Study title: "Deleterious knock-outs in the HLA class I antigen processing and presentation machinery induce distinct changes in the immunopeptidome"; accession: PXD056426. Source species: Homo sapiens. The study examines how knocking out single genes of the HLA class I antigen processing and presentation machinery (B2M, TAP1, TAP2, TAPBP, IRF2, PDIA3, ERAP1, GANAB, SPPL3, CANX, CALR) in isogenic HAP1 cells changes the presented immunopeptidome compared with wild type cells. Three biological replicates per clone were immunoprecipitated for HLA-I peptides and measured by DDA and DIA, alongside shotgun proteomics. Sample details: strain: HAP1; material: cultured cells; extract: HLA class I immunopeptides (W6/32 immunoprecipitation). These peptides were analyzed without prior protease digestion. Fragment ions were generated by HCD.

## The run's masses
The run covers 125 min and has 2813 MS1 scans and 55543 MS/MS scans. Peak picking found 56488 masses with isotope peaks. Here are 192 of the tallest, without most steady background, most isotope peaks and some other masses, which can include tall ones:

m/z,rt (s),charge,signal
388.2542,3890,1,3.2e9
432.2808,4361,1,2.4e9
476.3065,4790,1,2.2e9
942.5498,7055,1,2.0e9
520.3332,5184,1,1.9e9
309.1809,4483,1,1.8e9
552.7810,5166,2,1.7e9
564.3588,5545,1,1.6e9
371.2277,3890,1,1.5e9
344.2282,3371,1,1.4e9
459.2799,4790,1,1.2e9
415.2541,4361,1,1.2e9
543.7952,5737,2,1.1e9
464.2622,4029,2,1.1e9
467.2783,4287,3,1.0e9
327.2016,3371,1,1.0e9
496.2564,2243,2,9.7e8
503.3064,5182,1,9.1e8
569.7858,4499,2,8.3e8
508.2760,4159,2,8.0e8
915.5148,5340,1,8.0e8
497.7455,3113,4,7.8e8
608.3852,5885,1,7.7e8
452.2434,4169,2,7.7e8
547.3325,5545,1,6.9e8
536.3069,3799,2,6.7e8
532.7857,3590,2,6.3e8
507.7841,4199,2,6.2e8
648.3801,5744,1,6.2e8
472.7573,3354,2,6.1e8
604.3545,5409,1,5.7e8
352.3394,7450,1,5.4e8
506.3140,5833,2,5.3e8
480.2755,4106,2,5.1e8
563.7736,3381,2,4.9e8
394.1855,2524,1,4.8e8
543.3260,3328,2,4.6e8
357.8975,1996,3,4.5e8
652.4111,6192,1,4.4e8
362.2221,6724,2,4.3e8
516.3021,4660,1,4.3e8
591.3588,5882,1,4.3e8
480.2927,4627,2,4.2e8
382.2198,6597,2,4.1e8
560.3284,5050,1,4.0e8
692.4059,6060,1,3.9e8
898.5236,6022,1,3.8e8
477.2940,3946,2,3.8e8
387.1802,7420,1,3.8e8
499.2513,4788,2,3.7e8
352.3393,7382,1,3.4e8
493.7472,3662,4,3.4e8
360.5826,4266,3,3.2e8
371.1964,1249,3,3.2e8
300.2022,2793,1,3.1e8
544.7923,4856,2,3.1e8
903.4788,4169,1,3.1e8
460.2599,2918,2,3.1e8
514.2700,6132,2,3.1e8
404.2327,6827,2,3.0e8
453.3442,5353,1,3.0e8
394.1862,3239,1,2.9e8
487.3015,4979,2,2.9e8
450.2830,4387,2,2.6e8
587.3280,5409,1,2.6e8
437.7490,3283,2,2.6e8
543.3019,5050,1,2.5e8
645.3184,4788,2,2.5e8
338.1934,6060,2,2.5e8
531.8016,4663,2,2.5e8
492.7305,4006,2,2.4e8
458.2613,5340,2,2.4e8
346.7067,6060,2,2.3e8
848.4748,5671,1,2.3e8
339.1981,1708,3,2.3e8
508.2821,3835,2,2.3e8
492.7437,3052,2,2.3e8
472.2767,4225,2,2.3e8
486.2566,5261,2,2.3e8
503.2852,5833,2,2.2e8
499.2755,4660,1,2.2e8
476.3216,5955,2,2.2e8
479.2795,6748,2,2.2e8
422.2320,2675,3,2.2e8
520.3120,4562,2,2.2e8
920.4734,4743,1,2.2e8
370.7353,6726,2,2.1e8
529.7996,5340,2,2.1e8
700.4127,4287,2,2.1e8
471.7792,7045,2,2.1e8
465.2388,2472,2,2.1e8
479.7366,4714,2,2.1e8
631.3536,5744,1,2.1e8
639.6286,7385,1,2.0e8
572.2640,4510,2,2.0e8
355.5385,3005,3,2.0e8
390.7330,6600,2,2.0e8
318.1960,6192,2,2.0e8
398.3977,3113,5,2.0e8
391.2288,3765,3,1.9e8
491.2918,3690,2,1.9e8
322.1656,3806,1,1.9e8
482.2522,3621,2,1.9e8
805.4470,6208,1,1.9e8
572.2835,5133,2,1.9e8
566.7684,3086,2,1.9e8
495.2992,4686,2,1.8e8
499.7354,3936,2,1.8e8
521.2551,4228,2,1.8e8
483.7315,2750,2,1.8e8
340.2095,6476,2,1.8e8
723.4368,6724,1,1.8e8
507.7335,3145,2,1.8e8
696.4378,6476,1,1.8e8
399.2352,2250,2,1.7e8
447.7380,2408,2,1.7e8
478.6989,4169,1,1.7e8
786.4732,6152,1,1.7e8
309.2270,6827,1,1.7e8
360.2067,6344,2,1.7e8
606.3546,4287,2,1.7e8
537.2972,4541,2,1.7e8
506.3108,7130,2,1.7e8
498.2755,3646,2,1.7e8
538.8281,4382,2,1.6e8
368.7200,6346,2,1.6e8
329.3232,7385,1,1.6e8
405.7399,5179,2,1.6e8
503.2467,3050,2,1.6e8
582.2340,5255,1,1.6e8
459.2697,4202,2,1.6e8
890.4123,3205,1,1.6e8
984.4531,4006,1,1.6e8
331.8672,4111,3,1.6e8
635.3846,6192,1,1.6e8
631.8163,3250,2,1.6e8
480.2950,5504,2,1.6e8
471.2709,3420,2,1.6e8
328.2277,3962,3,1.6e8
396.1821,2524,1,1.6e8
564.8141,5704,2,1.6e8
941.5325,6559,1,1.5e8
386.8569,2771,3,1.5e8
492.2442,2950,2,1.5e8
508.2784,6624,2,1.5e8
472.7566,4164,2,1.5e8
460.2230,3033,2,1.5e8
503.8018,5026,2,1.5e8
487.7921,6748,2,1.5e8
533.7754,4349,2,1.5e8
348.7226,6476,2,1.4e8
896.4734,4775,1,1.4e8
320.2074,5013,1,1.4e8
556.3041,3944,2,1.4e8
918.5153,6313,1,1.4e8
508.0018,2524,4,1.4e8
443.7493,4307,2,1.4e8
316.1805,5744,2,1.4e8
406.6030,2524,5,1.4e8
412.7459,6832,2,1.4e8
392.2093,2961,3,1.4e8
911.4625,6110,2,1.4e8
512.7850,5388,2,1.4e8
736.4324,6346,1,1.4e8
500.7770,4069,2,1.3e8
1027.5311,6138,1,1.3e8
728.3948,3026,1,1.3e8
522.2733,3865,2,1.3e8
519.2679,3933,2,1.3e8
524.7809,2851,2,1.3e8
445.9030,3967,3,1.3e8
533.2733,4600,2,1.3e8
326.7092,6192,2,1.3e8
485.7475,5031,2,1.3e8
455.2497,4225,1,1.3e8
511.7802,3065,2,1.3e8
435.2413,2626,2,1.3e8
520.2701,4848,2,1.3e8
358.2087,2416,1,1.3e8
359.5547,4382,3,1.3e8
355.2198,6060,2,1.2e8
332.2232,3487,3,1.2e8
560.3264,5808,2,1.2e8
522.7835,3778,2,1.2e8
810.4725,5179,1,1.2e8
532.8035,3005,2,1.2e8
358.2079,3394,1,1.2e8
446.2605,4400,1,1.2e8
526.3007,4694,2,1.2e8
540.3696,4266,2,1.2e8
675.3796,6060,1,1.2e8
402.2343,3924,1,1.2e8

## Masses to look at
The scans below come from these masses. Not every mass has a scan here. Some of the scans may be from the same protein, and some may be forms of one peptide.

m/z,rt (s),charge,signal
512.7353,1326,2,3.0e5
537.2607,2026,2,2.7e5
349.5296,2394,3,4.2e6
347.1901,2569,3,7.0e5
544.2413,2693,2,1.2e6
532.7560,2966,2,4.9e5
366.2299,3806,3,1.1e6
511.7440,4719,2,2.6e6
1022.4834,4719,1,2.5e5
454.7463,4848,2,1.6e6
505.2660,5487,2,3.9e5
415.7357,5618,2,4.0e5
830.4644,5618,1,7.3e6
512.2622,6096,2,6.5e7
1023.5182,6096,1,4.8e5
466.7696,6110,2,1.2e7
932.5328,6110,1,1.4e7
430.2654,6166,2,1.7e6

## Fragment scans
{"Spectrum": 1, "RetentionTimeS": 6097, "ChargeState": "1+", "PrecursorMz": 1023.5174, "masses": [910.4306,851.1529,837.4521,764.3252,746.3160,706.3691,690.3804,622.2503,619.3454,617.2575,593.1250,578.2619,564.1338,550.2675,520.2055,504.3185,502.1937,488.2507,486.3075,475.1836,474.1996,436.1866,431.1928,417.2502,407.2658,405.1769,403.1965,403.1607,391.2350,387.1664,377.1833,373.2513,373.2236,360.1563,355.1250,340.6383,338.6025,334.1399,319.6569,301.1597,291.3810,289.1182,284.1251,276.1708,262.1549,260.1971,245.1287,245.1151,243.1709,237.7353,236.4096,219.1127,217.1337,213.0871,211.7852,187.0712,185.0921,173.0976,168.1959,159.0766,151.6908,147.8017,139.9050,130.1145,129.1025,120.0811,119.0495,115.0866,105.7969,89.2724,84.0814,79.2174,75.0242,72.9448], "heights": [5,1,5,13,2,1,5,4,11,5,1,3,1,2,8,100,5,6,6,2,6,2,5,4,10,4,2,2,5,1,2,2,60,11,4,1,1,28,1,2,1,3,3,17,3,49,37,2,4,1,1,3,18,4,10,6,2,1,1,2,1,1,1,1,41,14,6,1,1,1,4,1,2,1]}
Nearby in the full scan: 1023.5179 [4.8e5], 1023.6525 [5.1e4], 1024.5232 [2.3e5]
Interpretation: GEFADPFKL
P(correct): 0.99
Source protein: Nuclear pore complex protein Nup155 (NUP155, O75694)
Identified fragments: Imm-K-NH3 (84.0814), Imm-F (120.0811), a2 (159.0766), internal DP-CO (185.0921), b2 (187.0712), internal DP (213.0871), internal PF-CO (217.1337), internal FA (219.1127), internal PF (245.1287), y2 (260.1971), internal FK (276.1708), internal ADP (284.1251), b3 (334.1399), internal DPF (360.1563), internal PFK (373.2236), a4 (377.1833), b4-H2O (387.1664), b4 (405.1769), y3 (407.2658), internal FADP (431.1928), y4-H2O (486.3075), internal DPFK (488.2507), b5-H2O (502.1937), y4 (504.3185), b5 (520.2055), b6 (617.2575), y5 (619.3454), y6 (690.3804), b7-H2O (746.3160), b7 (764.3252), y7 (837.4521)

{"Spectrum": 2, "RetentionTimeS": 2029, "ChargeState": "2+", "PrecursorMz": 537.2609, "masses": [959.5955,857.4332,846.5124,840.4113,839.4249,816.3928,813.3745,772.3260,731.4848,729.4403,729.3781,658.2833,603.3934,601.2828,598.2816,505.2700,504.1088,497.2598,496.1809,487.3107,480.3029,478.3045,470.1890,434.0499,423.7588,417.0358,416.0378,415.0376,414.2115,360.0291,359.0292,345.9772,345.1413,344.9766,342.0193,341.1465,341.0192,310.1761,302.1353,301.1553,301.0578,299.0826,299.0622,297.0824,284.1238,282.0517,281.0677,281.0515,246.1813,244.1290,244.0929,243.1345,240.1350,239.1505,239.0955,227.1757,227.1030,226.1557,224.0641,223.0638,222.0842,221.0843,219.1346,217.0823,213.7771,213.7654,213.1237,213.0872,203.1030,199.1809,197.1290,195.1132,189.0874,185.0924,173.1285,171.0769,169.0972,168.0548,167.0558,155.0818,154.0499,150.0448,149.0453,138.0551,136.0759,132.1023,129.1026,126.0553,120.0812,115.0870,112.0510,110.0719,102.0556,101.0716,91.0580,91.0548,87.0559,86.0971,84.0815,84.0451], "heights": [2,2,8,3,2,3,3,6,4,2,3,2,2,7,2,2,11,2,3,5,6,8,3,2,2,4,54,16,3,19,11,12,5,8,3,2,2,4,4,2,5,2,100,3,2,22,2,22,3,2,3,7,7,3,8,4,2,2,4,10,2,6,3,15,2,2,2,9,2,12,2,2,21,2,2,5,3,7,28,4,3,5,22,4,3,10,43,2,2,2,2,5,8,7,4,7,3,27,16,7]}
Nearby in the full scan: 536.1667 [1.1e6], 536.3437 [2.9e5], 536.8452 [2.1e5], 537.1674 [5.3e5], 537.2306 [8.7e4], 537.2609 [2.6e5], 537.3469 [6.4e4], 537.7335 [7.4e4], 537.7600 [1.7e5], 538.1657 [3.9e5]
Interpretation: SEQKPENEL
P(correct): 0.90
Source protein: Probable JmjC domain-containing histone demethylation protein 2C (JMJD1C, Q15652)
Identified fragments: Imm-E-H2O (84.0451), Imm-K-NH3 (84.0815), Imm-L/I (86.0971), Imm-N (87.0559), Imm-Q (101.0716), Imm-E (102.0556), y1 (132.1023), a2 (189.0874), b2 (217.0823), y2-H2O (243.1345), b3 (345.1413), y5 (601.2828), y6 (729.3781), b7 (813.3745), y7-H2O (839.4249), y7-NH3 (840.4113), y7 (857.4332)

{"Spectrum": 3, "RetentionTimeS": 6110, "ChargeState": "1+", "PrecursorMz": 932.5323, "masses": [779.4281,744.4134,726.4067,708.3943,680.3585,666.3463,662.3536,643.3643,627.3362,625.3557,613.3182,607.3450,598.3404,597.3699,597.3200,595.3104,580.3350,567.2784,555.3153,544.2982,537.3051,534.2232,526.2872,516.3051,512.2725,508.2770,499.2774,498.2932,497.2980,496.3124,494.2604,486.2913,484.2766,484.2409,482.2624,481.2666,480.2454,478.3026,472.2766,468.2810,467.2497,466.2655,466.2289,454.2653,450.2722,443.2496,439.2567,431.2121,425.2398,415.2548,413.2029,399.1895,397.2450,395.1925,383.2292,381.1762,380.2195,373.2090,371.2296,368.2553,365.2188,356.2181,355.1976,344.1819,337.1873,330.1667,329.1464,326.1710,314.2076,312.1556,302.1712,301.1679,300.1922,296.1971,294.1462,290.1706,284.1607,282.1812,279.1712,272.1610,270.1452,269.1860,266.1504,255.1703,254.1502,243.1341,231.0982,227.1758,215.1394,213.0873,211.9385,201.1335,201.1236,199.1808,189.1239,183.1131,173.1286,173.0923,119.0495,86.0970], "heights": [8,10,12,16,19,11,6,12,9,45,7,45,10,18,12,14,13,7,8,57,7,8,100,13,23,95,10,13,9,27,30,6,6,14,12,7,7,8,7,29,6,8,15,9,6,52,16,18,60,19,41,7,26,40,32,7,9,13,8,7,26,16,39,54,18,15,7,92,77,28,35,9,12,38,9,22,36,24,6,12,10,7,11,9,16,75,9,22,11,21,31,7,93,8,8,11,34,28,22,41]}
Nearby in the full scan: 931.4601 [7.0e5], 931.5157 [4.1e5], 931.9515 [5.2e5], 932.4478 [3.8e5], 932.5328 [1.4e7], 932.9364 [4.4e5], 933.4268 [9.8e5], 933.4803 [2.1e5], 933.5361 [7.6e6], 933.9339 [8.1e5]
Interpretation: SILETVTAV
P(correct): 0.99
Source protein: Tripartite motif-containing protein 2 (TRIM2, Q9C040)
Identified fragments: Imm-L/I (86.0970), a2 (173.1286), y2 (189.1239), b2 (201.1236), y3-H2O (272.1610), internal TVT-H2O (284.1607), y3 (290.1706), internal TVT (302.1712), internal ETV-H2O (312.1556), b3 (314.2076), internal LET-H2O (326.1710), internal ETV (330.1667), internal LET (344.1819), internal ILE (356.2181), y4-H2O (371.2296), internal TVTA (373.2090), a4 (415.2548), b4-H2O (425.2398), internal ETVT (431.2121), b4 (443.2496), y5-H2O (472.2766), a5 (516.3051), b5-H2O (526.2872), b5 (544.2982), b6-H2O (625.3557), b6 (643.3643), b7-H2O (726.4067), b7 (744.4134)

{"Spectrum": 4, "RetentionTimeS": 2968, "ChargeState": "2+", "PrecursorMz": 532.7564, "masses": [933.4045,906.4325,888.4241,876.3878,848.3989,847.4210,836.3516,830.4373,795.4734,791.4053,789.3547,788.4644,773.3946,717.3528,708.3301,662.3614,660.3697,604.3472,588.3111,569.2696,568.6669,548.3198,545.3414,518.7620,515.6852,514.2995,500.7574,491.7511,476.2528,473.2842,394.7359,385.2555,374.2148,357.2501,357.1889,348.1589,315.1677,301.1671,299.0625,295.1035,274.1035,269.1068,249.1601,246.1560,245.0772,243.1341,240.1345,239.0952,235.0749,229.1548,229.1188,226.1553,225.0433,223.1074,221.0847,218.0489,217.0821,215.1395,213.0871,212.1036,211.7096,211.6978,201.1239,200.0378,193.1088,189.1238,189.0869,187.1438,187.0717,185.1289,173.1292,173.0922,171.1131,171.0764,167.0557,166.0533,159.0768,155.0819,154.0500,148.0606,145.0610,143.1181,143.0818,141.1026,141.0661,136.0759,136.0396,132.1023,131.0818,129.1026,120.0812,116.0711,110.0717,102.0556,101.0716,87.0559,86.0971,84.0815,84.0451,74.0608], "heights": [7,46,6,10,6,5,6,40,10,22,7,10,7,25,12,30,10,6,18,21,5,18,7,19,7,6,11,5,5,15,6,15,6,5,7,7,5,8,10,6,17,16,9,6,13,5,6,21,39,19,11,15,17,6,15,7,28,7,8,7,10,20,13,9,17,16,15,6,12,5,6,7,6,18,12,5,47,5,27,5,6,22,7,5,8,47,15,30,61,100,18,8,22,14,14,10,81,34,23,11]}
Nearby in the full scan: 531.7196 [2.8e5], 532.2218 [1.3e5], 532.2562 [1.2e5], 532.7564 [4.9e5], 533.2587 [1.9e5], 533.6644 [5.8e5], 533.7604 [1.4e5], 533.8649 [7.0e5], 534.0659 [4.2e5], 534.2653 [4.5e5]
Interpretation: SADENYRPL
P(correct): 0.99
Source protein: Pericentriolar material 1 protein (PCM1, Q15154)
Identified fragments: Imm-E-H2O (84.0451), Imm-L/I (86.0971), Imm-N (87.0559), Imm-E (102.0556), a2 (131.0818), y1 (132.1023), Imm-Y (136.0759), b2-H2O (141.0661), b2 (159.0768), y2 (229.1548), b3 (274.1035), y3 (385.2555), y4 (548.3198), y5 (662.3614), y6-H2O (773.3946), y6 (791.4053), b7 (836.3516), y7-H2O (888.4241), y7 (906.4325), b8 (933.4045)

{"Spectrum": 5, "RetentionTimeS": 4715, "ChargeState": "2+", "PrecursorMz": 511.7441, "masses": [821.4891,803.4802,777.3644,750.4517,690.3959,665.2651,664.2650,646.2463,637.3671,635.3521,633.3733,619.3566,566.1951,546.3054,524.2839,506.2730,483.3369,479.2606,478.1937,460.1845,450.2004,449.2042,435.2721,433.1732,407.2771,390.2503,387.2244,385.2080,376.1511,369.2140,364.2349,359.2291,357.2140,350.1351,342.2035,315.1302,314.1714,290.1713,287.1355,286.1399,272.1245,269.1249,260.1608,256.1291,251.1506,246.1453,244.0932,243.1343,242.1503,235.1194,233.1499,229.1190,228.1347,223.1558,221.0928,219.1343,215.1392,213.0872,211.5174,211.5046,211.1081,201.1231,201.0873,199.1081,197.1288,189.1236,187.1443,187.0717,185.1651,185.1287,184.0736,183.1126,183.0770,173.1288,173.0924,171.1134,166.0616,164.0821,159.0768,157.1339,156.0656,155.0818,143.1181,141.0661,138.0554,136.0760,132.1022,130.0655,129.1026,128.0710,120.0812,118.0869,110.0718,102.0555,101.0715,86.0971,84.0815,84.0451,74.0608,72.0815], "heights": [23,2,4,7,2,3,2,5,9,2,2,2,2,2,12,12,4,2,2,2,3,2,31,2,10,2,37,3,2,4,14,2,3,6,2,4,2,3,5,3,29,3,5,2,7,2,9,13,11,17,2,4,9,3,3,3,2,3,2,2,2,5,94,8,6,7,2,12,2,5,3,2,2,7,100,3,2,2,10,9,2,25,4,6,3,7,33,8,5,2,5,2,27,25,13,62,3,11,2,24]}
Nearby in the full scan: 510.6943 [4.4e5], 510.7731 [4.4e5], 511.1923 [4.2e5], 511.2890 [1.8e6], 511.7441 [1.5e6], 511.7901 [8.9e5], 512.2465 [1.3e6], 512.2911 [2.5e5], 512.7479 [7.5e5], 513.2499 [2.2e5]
Interpretation: GEGAYGEVQL
P(correct): 0.98
Source protein: Serine/threonine-protein kinase Chk1 (CHEK1, O14757)
Identified fragments: Imm-V (72.0815), Imm-E-H2O (84.0451), Imm-L/I (86.0971), Imm-Q (101.0715), Imm-E (102.0555), y1 (132.1022), Imm-Y (136.0760), a2 (159.0768), b2 (187.0717), y2-H2O (242.1503), y2-NH3 (243.1343), b3 (244.0932), y2 (260.1608), internal GEV (286.1399), a4 (287.1355), b4 (315.1302), y3-NH3 (342.2035), internal YGE (350.1351), y3 (359.2291), internal YGEV (449.2042), a5 (450.2004), b5-H2O (460.1845), b5 (478.1937), b7-H2O (646.2463), b7 (664.2650)
Likely also present: AEALIHPTGL (2+), giving y2 (189.1236), b2 (201.0873), b3 (272.1245), y3 (290.1713), b4 (385.2080), y4 (387.2244), y5 (524.2839), b6 (635.3521), y6 (637.3671), y7 (750.4517), y8 (821.4891)

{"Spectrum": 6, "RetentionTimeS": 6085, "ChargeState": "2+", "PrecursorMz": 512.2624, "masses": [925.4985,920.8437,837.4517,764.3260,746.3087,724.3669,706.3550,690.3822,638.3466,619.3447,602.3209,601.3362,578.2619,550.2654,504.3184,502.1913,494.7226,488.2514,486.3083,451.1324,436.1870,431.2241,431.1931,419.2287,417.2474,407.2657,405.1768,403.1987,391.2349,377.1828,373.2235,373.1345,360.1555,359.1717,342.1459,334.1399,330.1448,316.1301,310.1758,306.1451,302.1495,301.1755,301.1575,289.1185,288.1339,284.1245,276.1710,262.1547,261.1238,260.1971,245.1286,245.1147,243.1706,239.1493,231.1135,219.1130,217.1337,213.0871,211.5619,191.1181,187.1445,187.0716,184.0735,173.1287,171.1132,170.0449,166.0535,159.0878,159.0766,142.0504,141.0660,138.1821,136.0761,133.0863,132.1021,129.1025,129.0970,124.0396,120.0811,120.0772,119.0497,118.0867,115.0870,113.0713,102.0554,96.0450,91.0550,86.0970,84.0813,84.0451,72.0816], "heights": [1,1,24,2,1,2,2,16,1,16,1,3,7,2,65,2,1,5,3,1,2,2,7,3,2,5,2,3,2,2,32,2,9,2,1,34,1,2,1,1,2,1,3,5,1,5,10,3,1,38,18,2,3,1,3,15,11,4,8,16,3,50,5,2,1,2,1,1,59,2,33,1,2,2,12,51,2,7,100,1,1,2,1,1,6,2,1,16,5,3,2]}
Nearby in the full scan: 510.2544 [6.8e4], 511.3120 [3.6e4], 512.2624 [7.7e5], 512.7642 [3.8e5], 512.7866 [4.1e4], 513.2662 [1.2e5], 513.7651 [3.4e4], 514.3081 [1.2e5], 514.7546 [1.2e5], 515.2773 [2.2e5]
The same neutral mass as scan 1, at another charge and at about the same time. Recurring here: that scan's b4, b7, y2, y3, y4, y5, y6 and y7.
Interpretation: GEFADPFKL
P(correct): 0.99
Source protein: Nuclear pore complex protein Nup155 (NUP155, O75694)
Identified fragments: Imm-E-H2O (84.0451), Imm-K-NH3 (84.0813), Imm-L/I (86.0970), Imm-E (102.0554), Imm-F (120.0811), y1 (132.1021), a2 (159.0766), b2 (187.0716), internal FA-CO (191.1181), internal DP (213.0871), internal PF-CO (217.1337), internal FA (219.1130), y2-NH3 (243.1706), internal PF (245.1286), y2 (260.1971), internal FK (276.1710), internal ADP (284.1245), a3 (306.1451), y5²⁺ (310.1758), b3-H2O (316.1301), b3 (334.1399), internal DPF (360.1555), internal PFK (373.2235), a4 (377.1828), b4 (405.1768), y3 (407.2657), y7²⁺ (419.2287), internal FADP (431.1931), y4-H2O (486.3083), internal DPFK (488.2514), b5-H2O (502.1913), y4 (504.3184), y5-H2O (601.3362), y5-NH3 (602.3209), y5 (619.3447), y6 (690.3822), b7-H2O (746.3087), b7 (764.3260), y7 (837.4517)

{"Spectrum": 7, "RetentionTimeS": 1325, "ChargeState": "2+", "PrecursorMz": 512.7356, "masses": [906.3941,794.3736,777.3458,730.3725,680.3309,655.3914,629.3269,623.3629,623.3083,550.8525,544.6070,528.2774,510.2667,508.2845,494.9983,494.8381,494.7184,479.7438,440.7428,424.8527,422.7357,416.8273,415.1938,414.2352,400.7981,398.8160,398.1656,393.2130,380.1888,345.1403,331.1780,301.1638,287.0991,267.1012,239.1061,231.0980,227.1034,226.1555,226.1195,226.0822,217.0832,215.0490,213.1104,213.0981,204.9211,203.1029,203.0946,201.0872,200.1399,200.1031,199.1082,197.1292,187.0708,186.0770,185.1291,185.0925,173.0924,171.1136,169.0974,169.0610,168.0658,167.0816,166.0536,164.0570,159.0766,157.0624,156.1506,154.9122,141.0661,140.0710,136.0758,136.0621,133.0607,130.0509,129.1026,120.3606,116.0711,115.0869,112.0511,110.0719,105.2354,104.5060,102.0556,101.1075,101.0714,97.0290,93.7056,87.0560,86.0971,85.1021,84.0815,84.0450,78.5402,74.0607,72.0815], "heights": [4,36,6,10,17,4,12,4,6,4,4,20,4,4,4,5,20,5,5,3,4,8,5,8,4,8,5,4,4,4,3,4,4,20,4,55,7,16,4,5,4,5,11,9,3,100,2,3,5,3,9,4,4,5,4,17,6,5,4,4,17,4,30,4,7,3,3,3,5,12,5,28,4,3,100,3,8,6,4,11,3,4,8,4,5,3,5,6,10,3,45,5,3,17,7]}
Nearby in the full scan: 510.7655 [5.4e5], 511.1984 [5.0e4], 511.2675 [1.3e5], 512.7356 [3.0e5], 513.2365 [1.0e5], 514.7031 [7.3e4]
Interpretation: TENGDKITM[+15.9949]
P(correct): 0.99
Source protein: ETS-related transcription factor Elf-2 (ELF2, Q15723)
Identified fragments: a1 (74.0607), Imm-E-H2O (84.0450), Imm-K-NH3 (84.0815), Imm-L/I (86.0971), Imm-N (87.0560), Imm-K (101.1075), Imm-E (102.0556), y1 (166.0536), a2 (203.1029), b2 (231.0980), y2 (267.1012), internal NGD (287.0991), b3 (345.1403), y3 (380.1888), internal GDKI (414.2352), internal NGDK (415.1938), y4 (508.2845), y5 (623.3083), y6 (680.3309), y7-CH4SO (730.3725), y7-NH3 (777.3458), y7 (794.3736), y8-NH3 (906.3941)

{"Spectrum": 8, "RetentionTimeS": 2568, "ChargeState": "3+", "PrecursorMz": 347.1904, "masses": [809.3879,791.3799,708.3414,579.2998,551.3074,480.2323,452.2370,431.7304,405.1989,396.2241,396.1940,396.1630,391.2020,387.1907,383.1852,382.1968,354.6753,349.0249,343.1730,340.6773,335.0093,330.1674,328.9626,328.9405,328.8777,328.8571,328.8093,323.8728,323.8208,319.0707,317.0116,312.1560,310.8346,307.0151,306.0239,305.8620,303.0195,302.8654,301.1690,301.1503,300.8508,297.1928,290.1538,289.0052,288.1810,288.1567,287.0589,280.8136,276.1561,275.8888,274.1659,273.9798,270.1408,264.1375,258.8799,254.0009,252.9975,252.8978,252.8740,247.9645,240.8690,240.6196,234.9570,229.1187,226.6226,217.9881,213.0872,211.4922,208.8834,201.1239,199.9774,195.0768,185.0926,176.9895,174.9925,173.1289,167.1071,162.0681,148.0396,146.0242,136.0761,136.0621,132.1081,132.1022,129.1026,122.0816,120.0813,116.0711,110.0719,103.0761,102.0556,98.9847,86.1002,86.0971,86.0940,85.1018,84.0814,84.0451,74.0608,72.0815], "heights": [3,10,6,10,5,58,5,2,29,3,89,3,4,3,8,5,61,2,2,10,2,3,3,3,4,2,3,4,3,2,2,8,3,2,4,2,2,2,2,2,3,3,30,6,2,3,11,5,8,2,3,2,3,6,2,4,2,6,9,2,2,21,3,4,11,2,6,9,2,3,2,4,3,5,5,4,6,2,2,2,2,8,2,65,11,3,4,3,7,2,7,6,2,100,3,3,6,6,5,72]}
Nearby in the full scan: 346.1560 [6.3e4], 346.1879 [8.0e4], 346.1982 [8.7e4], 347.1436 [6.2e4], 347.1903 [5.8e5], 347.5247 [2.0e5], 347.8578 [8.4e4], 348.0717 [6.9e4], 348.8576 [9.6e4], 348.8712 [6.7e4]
Interpretation: REGHVETVL
P(correct): 0.99
Source protein: Ankyrin-1 (ANK1, P16157)
Identified fragments: Imm-V (72.0815), Imm-T (74.0608), Imm-E-H2O (84.0451), Imm-L/I (86.0971), Imm-E (102.0556), Imm-H (110.0719), y1 (132.1022), internal TV-CO (173.1289), internal TV (201.1239), internal VE (229.1187), b4²⁺ (240.6196), b5²⁺ (290.1538), internal VET-H2O (312.1560), internal VET (330.1674), b3 (343.1730), b6²⁺ (354.6753), b7-H2O²⁺ (396.1940), b7²⁺ (405.1989), a4 (452.2370), b4 (480.2323), a5 (551.3074), b5 (579.2998), b6 (708.3414), b7-H2O (791.3799), b7 (809.3879)

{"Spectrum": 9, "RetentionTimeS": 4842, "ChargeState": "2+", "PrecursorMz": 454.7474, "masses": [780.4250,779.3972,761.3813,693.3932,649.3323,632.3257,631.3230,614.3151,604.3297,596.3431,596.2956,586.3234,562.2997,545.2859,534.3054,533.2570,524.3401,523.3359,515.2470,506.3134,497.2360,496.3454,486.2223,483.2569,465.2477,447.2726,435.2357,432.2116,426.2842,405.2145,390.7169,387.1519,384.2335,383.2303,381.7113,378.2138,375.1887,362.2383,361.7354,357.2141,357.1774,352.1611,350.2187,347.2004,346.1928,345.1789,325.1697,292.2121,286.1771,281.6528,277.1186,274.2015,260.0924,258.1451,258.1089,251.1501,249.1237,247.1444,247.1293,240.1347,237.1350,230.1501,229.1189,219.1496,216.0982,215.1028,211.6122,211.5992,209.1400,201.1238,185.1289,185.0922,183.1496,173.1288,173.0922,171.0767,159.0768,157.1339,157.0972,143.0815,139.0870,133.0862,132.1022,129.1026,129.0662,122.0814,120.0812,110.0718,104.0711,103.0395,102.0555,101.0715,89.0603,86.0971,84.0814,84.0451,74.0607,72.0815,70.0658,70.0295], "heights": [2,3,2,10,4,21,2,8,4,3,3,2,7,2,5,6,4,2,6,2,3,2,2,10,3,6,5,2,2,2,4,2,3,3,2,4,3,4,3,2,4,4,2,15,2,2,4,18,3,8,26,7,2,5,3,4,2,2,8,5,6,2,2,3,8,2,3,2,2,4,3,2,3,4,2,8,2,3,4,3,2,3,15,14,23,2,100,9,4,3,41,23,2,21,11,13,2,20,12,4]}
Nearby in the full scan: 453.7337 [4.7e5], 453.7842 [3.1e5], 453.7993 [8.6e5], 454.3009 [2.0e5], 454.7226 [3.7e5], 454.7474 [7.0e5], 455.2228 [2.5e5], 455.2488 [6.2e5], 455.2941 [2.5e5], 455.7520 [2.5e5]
Interpretation: GASPLHVDL
P(correct): 0.99
Source protein: V-type proton ATPase subunit S1 (ATP6AP1, Q15904)
Identified fragments: Imm-P (70.0658), Imm-V (72.0815), Imm-L/I (86.0971), a2 (101.0715), Imm-H (110.0718), b2 (129.0662), y1 (132.1022), b3 (216.0982), y2-H2O (229.1189), y2 (247.1293), y6²⁺ (347.2004), internal LHV (350.2187), internal HVD (352.1611), y7-H2O²⁺ (381.7113), y7²⁺ (390.7169), internal SPLH (435.2357), internal PLHV (447.2726), y4-H2O (465.2477), y4 (483.2569), b6-H2O (545.2859), internal PLHVD (562.2997), y5 (596.3431), y6 (693.3932), y7 (780.4250)

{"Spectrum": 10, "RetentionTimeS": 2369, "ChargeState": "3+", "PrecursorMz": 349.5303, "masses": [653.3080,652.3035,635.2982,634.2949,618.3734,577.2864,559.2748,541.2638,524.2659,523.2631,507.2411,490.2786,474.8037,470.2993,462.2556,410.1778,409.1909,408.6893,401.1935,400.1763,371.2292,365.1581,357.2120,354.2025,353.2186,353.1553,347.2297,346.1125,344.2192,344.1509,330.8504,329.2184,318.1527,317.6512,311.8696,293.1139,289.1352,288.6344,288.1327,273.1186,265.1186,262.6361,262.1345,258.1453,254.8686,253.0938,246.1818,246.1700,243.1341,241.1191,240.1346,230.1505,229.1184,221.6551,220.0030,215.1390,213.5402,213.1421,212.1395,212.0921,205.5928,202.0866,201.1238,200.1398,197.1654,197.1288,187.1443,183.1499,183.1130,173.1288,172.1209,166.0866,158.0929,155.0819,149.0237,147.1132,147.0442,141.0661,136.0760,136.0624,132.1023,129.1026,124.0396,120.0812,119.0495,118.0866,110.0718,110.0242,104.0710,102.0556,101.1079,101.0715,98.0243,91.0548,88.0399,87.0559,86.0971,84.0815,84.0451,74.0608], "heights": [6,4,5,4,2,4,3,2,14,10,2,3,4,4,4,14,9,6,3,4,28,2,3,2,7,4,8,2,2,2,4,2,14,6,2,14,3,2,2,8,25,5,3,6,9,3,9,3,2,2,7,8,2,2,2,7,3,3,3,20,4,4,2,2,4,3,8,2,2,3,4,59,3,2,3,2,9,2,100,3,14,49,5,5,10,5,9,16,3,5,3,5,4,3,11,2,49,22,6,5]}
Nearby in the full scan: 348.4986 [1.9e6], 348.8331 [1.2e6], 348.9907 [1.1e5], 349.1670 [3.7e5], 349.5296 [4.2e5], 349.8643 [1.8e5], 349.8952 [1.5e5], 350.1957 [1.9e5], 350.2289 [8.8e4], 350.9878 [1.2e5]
Interpretation: KEIVDDTKV
P(correct): 0.99
Source protein: Box C/D snoRNA protein 1 (ZNHIT6, Q9NWK9)
Identified fragments: Imm-T (74.0608), Imm-E-H2O (84.0451), Imm-K-NH3 (84.0815), Imm-L/I (86.0971), Imm-D (88.0399), a1 (101.1079), Imm-E (102.0556), y1 (118.0866), a2 (230.1505), b2-H2O (240.1346), b2-NH3 (241.1191), y2 (246.1818), b2 (258.1453), y3-H2O (329.2184), y3 (347.2297), b3-H2O (353.2186), b3-NH3 (354.2025), b3 (371.2292), y4 (462.2556), b4 (470.2993), y5-H2O (559.2748), y5 (577.2864)

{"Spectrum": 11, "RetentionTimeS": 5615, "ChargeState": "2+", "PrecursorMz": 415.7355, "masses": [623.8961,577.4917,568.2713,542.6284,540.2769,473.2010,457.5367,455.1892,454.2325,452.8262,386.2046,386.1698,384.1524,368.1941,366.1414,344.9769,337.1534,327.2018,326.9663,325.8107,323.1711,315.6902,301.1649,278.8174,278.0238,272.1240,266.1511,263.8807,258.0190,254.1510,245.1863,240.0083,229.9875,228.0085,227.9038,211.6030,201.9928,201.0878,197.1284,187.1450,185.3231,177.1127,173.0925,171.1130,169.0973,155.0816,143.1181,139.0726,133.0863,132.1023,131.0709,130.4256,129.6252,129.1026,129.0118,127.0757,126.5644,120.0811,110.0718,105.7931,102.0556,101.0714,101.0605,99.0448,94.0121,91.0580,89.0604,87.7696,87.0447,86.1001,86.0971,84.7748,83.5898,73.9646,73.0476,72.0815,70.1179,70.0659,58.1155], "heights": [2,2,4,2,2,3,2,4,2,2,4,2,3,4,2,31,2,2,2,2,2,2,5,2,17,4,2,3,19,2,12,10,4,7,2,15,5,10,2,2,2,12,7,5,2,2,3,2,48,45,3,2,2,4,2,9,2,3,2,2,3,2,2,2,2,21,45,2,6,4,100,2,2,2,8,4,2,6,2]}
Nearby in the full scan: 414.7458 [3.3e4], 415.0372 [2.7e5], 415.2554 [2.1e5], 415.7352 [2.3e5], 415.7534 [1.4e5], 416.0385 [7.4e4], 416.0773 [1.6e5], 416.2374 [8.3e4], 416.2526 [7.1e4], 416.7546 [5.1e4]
Interpretation: AEAGGSLLL
P(correct): 0.98
Source protein: Emopamil-binding protein-like (EBPL, Q9BY08)
Identified fragments: Imm-L/I (86.0971), Imm-E (102.0556), y1 (132.1023), a2 (173.0925), b2 (201.0878), y2 (245.1863), b3 (272.1240), b5 (386.1698), b6-H2O (455.1892), b6 (473.2010), b7-H2O (568.2713)

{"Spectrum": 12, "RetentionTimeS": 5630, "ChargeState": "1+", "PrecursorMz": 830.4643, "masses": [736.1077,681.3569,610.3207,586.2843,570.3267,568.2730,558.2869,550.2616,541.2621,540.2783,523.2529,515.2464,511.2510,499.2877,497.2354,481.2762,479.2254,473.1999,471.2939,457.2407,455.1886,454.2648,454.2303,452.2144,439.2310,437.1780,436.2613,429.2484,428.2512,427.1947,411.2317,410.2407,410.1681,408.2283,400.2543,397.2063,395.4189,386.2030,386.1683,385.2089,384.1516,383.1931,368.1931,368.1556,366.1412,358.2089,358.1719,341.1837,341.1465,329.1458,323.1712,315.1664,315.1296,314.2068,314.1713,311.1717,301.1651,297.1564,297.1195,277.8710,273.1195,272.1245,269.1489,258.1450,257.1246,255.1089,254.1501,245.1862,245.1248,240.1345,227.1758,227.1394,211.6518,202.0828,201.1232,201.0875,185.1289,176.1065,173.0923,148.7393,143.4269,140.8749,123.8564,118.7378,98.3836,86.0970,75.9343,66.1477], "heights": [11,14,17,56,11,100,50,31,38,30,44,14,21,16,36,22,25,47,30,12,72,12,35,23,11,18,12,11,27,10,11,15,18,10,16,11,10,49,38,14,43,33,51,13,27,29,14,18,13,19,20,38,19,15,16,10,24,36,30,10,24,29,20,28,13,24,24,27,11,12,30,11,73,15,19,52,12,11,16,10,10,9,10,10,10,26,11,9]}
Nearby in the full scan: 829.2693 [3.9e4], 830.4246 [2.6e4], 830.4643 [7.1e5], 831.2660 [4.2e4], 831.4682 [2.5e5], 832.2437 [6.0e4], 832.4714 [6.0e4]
The same neutral mass as scan 11, at another charge and at about the same time. The peaks in common include that scan's b2, b3, b5, b6 and y2.
Interpretation: AEAGGSLLL
P(correct): 0.70
Lower-ranked matches: EKQEAIL (prob. 0.30)
Source protein: Emopamil-binding protein-like (EBPL, Q9BY08), if the peptide is right
Identified fragments, assuming the first: Imm-L/I (86.0970), a2 (173.0923), b2 (201.0875), internal GGS (202.0828), y2-H2O (227.1758), internal GSL-H2O (240.1345), y2 (245.1862), internal GSL (258.1450), b3 (272.1245), internal AGGS (273.1195), internal SLL (314.2068), internal EAGG (315.1296), internal GGSL (315.1664), b4 (329.1458), a5 (358.1719), b5-H2O (368.1556), b5 (386.1683), b6-H2O (455.1886), b6 (473.1999), a7 (558.2869), b7-H2O (568.2730), b7 (586.2843), b8-H2O (681.3569)

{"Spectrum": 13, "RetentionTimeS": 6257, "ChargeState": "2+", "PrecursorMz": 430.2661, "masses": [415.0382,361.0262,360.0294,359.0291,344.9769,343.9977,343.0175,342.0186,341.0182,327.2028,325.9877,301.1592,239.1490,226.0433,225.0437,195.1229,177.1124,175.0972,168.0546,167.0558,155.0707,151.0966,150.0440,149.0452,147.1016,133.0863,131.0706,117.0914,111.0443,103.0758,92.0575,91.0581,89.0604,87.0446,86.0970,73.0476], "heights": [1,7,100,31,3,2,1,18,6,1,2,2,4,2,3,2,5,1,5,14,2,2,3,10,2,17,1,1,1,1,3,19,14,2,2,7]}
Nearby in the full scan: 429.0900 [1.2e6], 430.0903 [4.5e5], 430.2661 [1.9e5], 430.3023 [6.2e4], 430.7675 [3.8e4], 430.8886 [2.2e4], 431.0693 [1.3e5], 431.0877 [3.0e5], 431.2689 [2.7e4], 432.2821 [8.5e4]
Interpretation: unassigned

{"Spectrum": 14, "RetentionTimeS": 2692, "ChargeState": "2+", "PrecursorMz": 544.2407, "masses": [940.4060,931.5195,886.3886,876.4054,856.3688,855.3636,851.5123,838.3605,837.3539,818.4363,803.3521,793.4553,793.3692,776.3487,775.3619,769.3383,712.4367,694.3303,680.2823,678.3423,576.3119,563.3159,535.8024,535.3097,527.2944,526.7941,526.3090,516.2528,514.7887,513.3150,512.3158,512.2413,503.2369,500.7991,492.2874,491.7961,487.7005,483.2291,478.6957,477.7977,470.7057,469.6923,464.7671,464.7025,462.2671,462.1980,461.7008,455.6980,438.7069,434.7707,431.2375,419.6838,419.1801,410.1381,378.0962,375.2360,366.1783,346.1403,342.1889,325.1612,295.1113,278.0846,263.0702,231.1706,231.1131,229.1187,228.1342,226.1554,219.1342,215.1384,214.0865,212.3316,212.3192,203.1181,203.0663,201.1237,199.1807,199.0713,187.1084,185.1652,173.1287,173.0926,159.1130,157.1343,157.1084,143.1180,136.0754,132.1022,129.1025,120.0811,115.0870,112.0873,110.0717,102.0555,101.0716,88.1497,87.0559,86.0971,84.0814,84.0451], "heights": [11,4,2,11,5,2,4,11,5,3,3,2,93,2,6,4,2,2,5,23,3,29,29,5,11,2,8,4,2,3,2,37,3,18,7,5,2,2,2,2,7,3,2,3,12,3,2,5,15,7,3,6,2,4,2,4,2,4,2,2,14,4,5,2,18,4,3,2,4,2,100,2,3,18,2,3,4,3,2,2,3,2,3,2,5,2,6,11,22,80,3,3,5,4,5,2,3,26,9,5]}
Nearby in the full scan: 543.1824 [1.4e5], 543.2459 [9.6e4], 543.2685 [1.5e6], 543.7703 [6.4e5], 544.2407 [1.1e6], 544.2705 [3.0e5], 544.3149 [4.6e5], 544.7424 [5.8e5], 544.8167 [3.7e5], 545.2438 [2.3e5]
Interpretation: FM[+15.9949]DDTSRSI
P(correct): 0.99
Source protein: Small ribosomal subunit protein eS28 (RPS28, P62857)
Identified fragments: Imm-L/I (86.0971), Imm-R-NH3 (112.0873), Imm-F (120.0811), y1 (132.1022), y2-H2O (201.1237), y2 (219.1342), b2-CH4SO (231.1131), b2 (295.1113), b3-CH4SO (346.1403), y3 (375.2360), internal M[+15.9949]DD (378.0962), b3 (410.1381), y8-CH4SO²⁺ (438.7069), y8-H2O²⁺ (461.7008), y8-NH3²⁺ (462.1980), y4 (462.2671), b8-H2O²⁺ (469.6923), y8²⁺ (470.7057), b8²⁺ (478.6957), p-CH4SO²⁺ (512.2413), y5 (563.3159), y6 (678.3423), y7-H2O (775.3619), y7-NH3 (776.3487), y7 (793.3692), y8-CH4SO (876.4054), y8 (940.4060)

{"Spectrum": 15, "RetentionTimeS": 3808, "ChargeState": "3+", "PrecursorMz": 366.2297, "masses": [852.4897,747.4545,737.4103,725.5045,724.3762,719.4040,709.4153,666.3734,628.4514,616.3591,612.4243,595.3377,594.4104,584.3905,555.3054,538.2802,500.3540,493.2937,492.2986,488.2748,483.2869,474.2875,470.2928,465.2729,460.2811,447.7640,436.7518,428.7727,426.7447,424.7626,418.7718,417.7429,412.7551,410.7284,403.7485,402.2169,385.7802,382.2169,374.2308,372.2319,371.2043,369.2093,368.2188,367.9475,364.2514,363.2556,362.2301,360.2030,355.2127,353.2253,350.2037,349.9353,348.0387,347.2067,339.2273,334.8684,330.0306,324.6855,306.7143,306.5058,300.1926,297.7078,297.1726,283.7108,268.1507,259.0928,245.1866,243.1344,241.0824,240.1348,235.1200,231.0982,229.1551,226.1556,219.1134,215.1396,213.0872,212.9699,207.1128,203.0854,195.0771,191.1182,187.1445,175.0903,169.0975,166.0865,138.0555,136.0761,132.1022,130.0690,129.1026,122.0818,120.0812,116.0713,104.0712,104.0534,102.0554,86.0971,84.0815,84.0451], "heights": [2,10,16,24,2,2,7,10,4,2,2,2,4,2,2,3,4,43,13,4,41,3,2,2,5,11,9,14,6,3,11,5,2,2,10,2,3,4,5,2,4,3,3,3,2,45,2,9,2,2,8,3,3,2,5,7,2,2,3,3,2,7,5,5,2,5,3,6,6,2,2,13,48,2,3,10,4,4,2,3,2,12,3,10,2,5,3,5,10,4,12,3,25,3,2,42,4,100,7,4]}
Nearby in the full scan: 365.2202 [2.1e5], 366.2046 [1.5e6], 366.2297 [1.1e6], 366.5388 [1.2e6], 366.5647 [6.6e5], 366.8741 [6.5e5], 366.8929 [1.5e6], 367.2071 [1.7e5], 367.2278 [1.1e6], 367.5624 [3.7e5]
Interpretation: IEEPKRVLL
P(correct): 0.99
Source protein: Grainyhead-like protein 1 homolog (GRHL1, Q9NZI5)
Identified fragments: Imm-E-H2O (84.0451), Imm-K-NH3 (84.0815), Imm-L/I (86.0971), Imm-E (102.0554), y1 (132.1022), a2 (215.1396), b2 (243.1344), y2 (245.1866), y6²⁺ (363.2556), b7-H2O²⁺ (417.7429), y7-H2O²⁺ (418.7718), b8-H2O²⁺ (474.2875), y8²⁺ (492.2986), y4 (500.3540), internal PKRVL (594.4104), y5 (628.4514), y6 (725.5045), b7 (852.4897)

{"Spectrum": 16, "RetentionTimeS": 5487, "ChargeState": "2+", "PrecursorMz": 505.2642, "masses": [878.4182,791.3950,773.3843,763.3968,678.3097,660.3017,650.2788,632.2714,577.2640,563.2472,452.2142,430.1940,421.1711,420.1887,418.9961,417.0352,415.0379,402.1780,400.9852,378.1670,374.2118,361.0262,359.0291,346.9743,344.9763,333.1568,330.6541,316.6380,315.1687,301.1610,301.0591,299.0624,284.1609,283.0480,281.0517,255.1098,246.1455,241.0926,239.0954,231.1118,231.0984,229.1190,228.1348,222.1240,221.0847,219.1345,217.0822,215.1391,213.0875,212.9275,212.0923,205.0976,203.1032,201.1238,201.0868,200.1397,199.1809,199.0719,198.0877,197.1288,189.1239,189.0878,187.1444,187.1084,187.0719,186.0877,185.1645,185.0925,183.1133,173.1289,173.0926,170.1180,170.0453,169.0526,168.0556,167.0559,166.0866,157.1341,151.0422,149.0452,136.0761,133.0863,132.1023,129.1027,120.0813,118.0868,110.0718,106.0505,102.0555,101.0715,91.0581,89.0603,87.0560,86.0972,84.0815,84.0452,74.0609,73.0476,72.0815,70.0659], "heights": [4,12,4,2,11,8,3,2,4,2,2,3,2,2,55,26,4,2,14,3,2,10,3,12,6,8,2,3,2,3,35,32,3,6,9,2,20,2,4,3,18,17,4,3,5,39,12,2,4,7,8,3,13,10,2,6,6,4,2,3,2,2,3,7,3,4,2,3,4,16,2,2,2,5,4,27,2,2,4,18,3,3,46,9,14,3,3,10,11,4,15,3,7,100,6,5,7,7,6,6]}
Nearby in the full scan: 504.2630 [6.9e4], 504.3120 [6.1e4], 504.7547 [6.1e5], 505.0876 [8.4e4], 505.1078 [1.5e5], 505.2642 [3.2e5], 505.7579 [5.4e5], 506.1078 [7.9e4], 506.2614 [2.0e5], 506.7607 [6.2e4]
Interpretation: KEGDFTLSL
P(correct): 0.99
Source protein: Tripartite motif-containing protein 2 (TRIM2, Q9C040)
Identified fragments: Imm-T (74.0609), Imm-E-H2O (84.0452), Imm-K-NH3 (84.0815), Imm-L/I (86.0972), Imm-E (102.0555), Imm-F (120.0813), y1 (132.1023), y2-H2O (201.1238), y2 (219.1345), b3 (315.1687), b6-H2O²⁺ (330.6541), internal GDFT (421.1711), b4 (430.1940), b5 (577.2640), b6-H2O (660.3017), b6 (678.3097), a7 (763.3968), b7-H2O (773.3843), b7 (791.3950)

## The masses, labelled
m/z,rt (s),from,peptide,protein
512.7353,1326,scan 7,TENGDKITM[+15.9949],ELF2
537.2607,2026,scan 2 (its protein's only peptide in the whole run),SEQKPENEL,JMJD1C (rests on one peptide)
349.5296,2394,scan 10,KEIVDDTKV,ZNHIT6
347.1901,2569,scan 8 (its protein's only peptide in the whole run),REGHVETVL,ANK1 (rests on one peptide)
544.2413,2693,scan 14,FM[+15.9949]DDTSRSI,RPS28
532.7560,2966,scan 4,SADENYRPL,PCM1
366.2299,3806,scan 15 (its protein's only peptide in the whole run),IEEPKRVLL,GRHL1 (rests on one peptide)
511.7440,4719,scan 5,GEGAYGEVQL,CHEK1
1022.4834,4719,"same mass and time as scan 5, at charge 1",GEGAYGEVQL,CHEK1
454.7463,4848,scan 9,GASPLHVDL,ATP6AP1
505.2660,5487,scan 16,KEGDFTLSL,TRIM2
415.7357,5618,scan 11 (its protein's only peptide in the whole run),AEAGGSLLL,EBPL (rests on one peptide)
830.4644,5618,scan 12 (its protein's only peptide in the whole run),AEAGGSLLL (uncertain),"EBPL, if the peptide is right (rests on one peptide)"
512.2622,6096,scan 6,GEFADPFKL,NUP155
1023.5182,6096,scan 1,GEFADPFKL,NUP155
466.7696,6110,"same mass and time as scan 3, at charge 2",SILETVTAV,TRIM2
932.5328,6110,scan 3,SILETVTAV,TRIM2
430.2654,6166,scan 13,unassigned,-

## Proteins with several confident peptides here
- Scans 3 and 16: 2 peptides of Tripartite motif-containing protein 2 (TRIM2, Q9C040). These scans cover residues 102-110 and 397-405 of its 744 residues.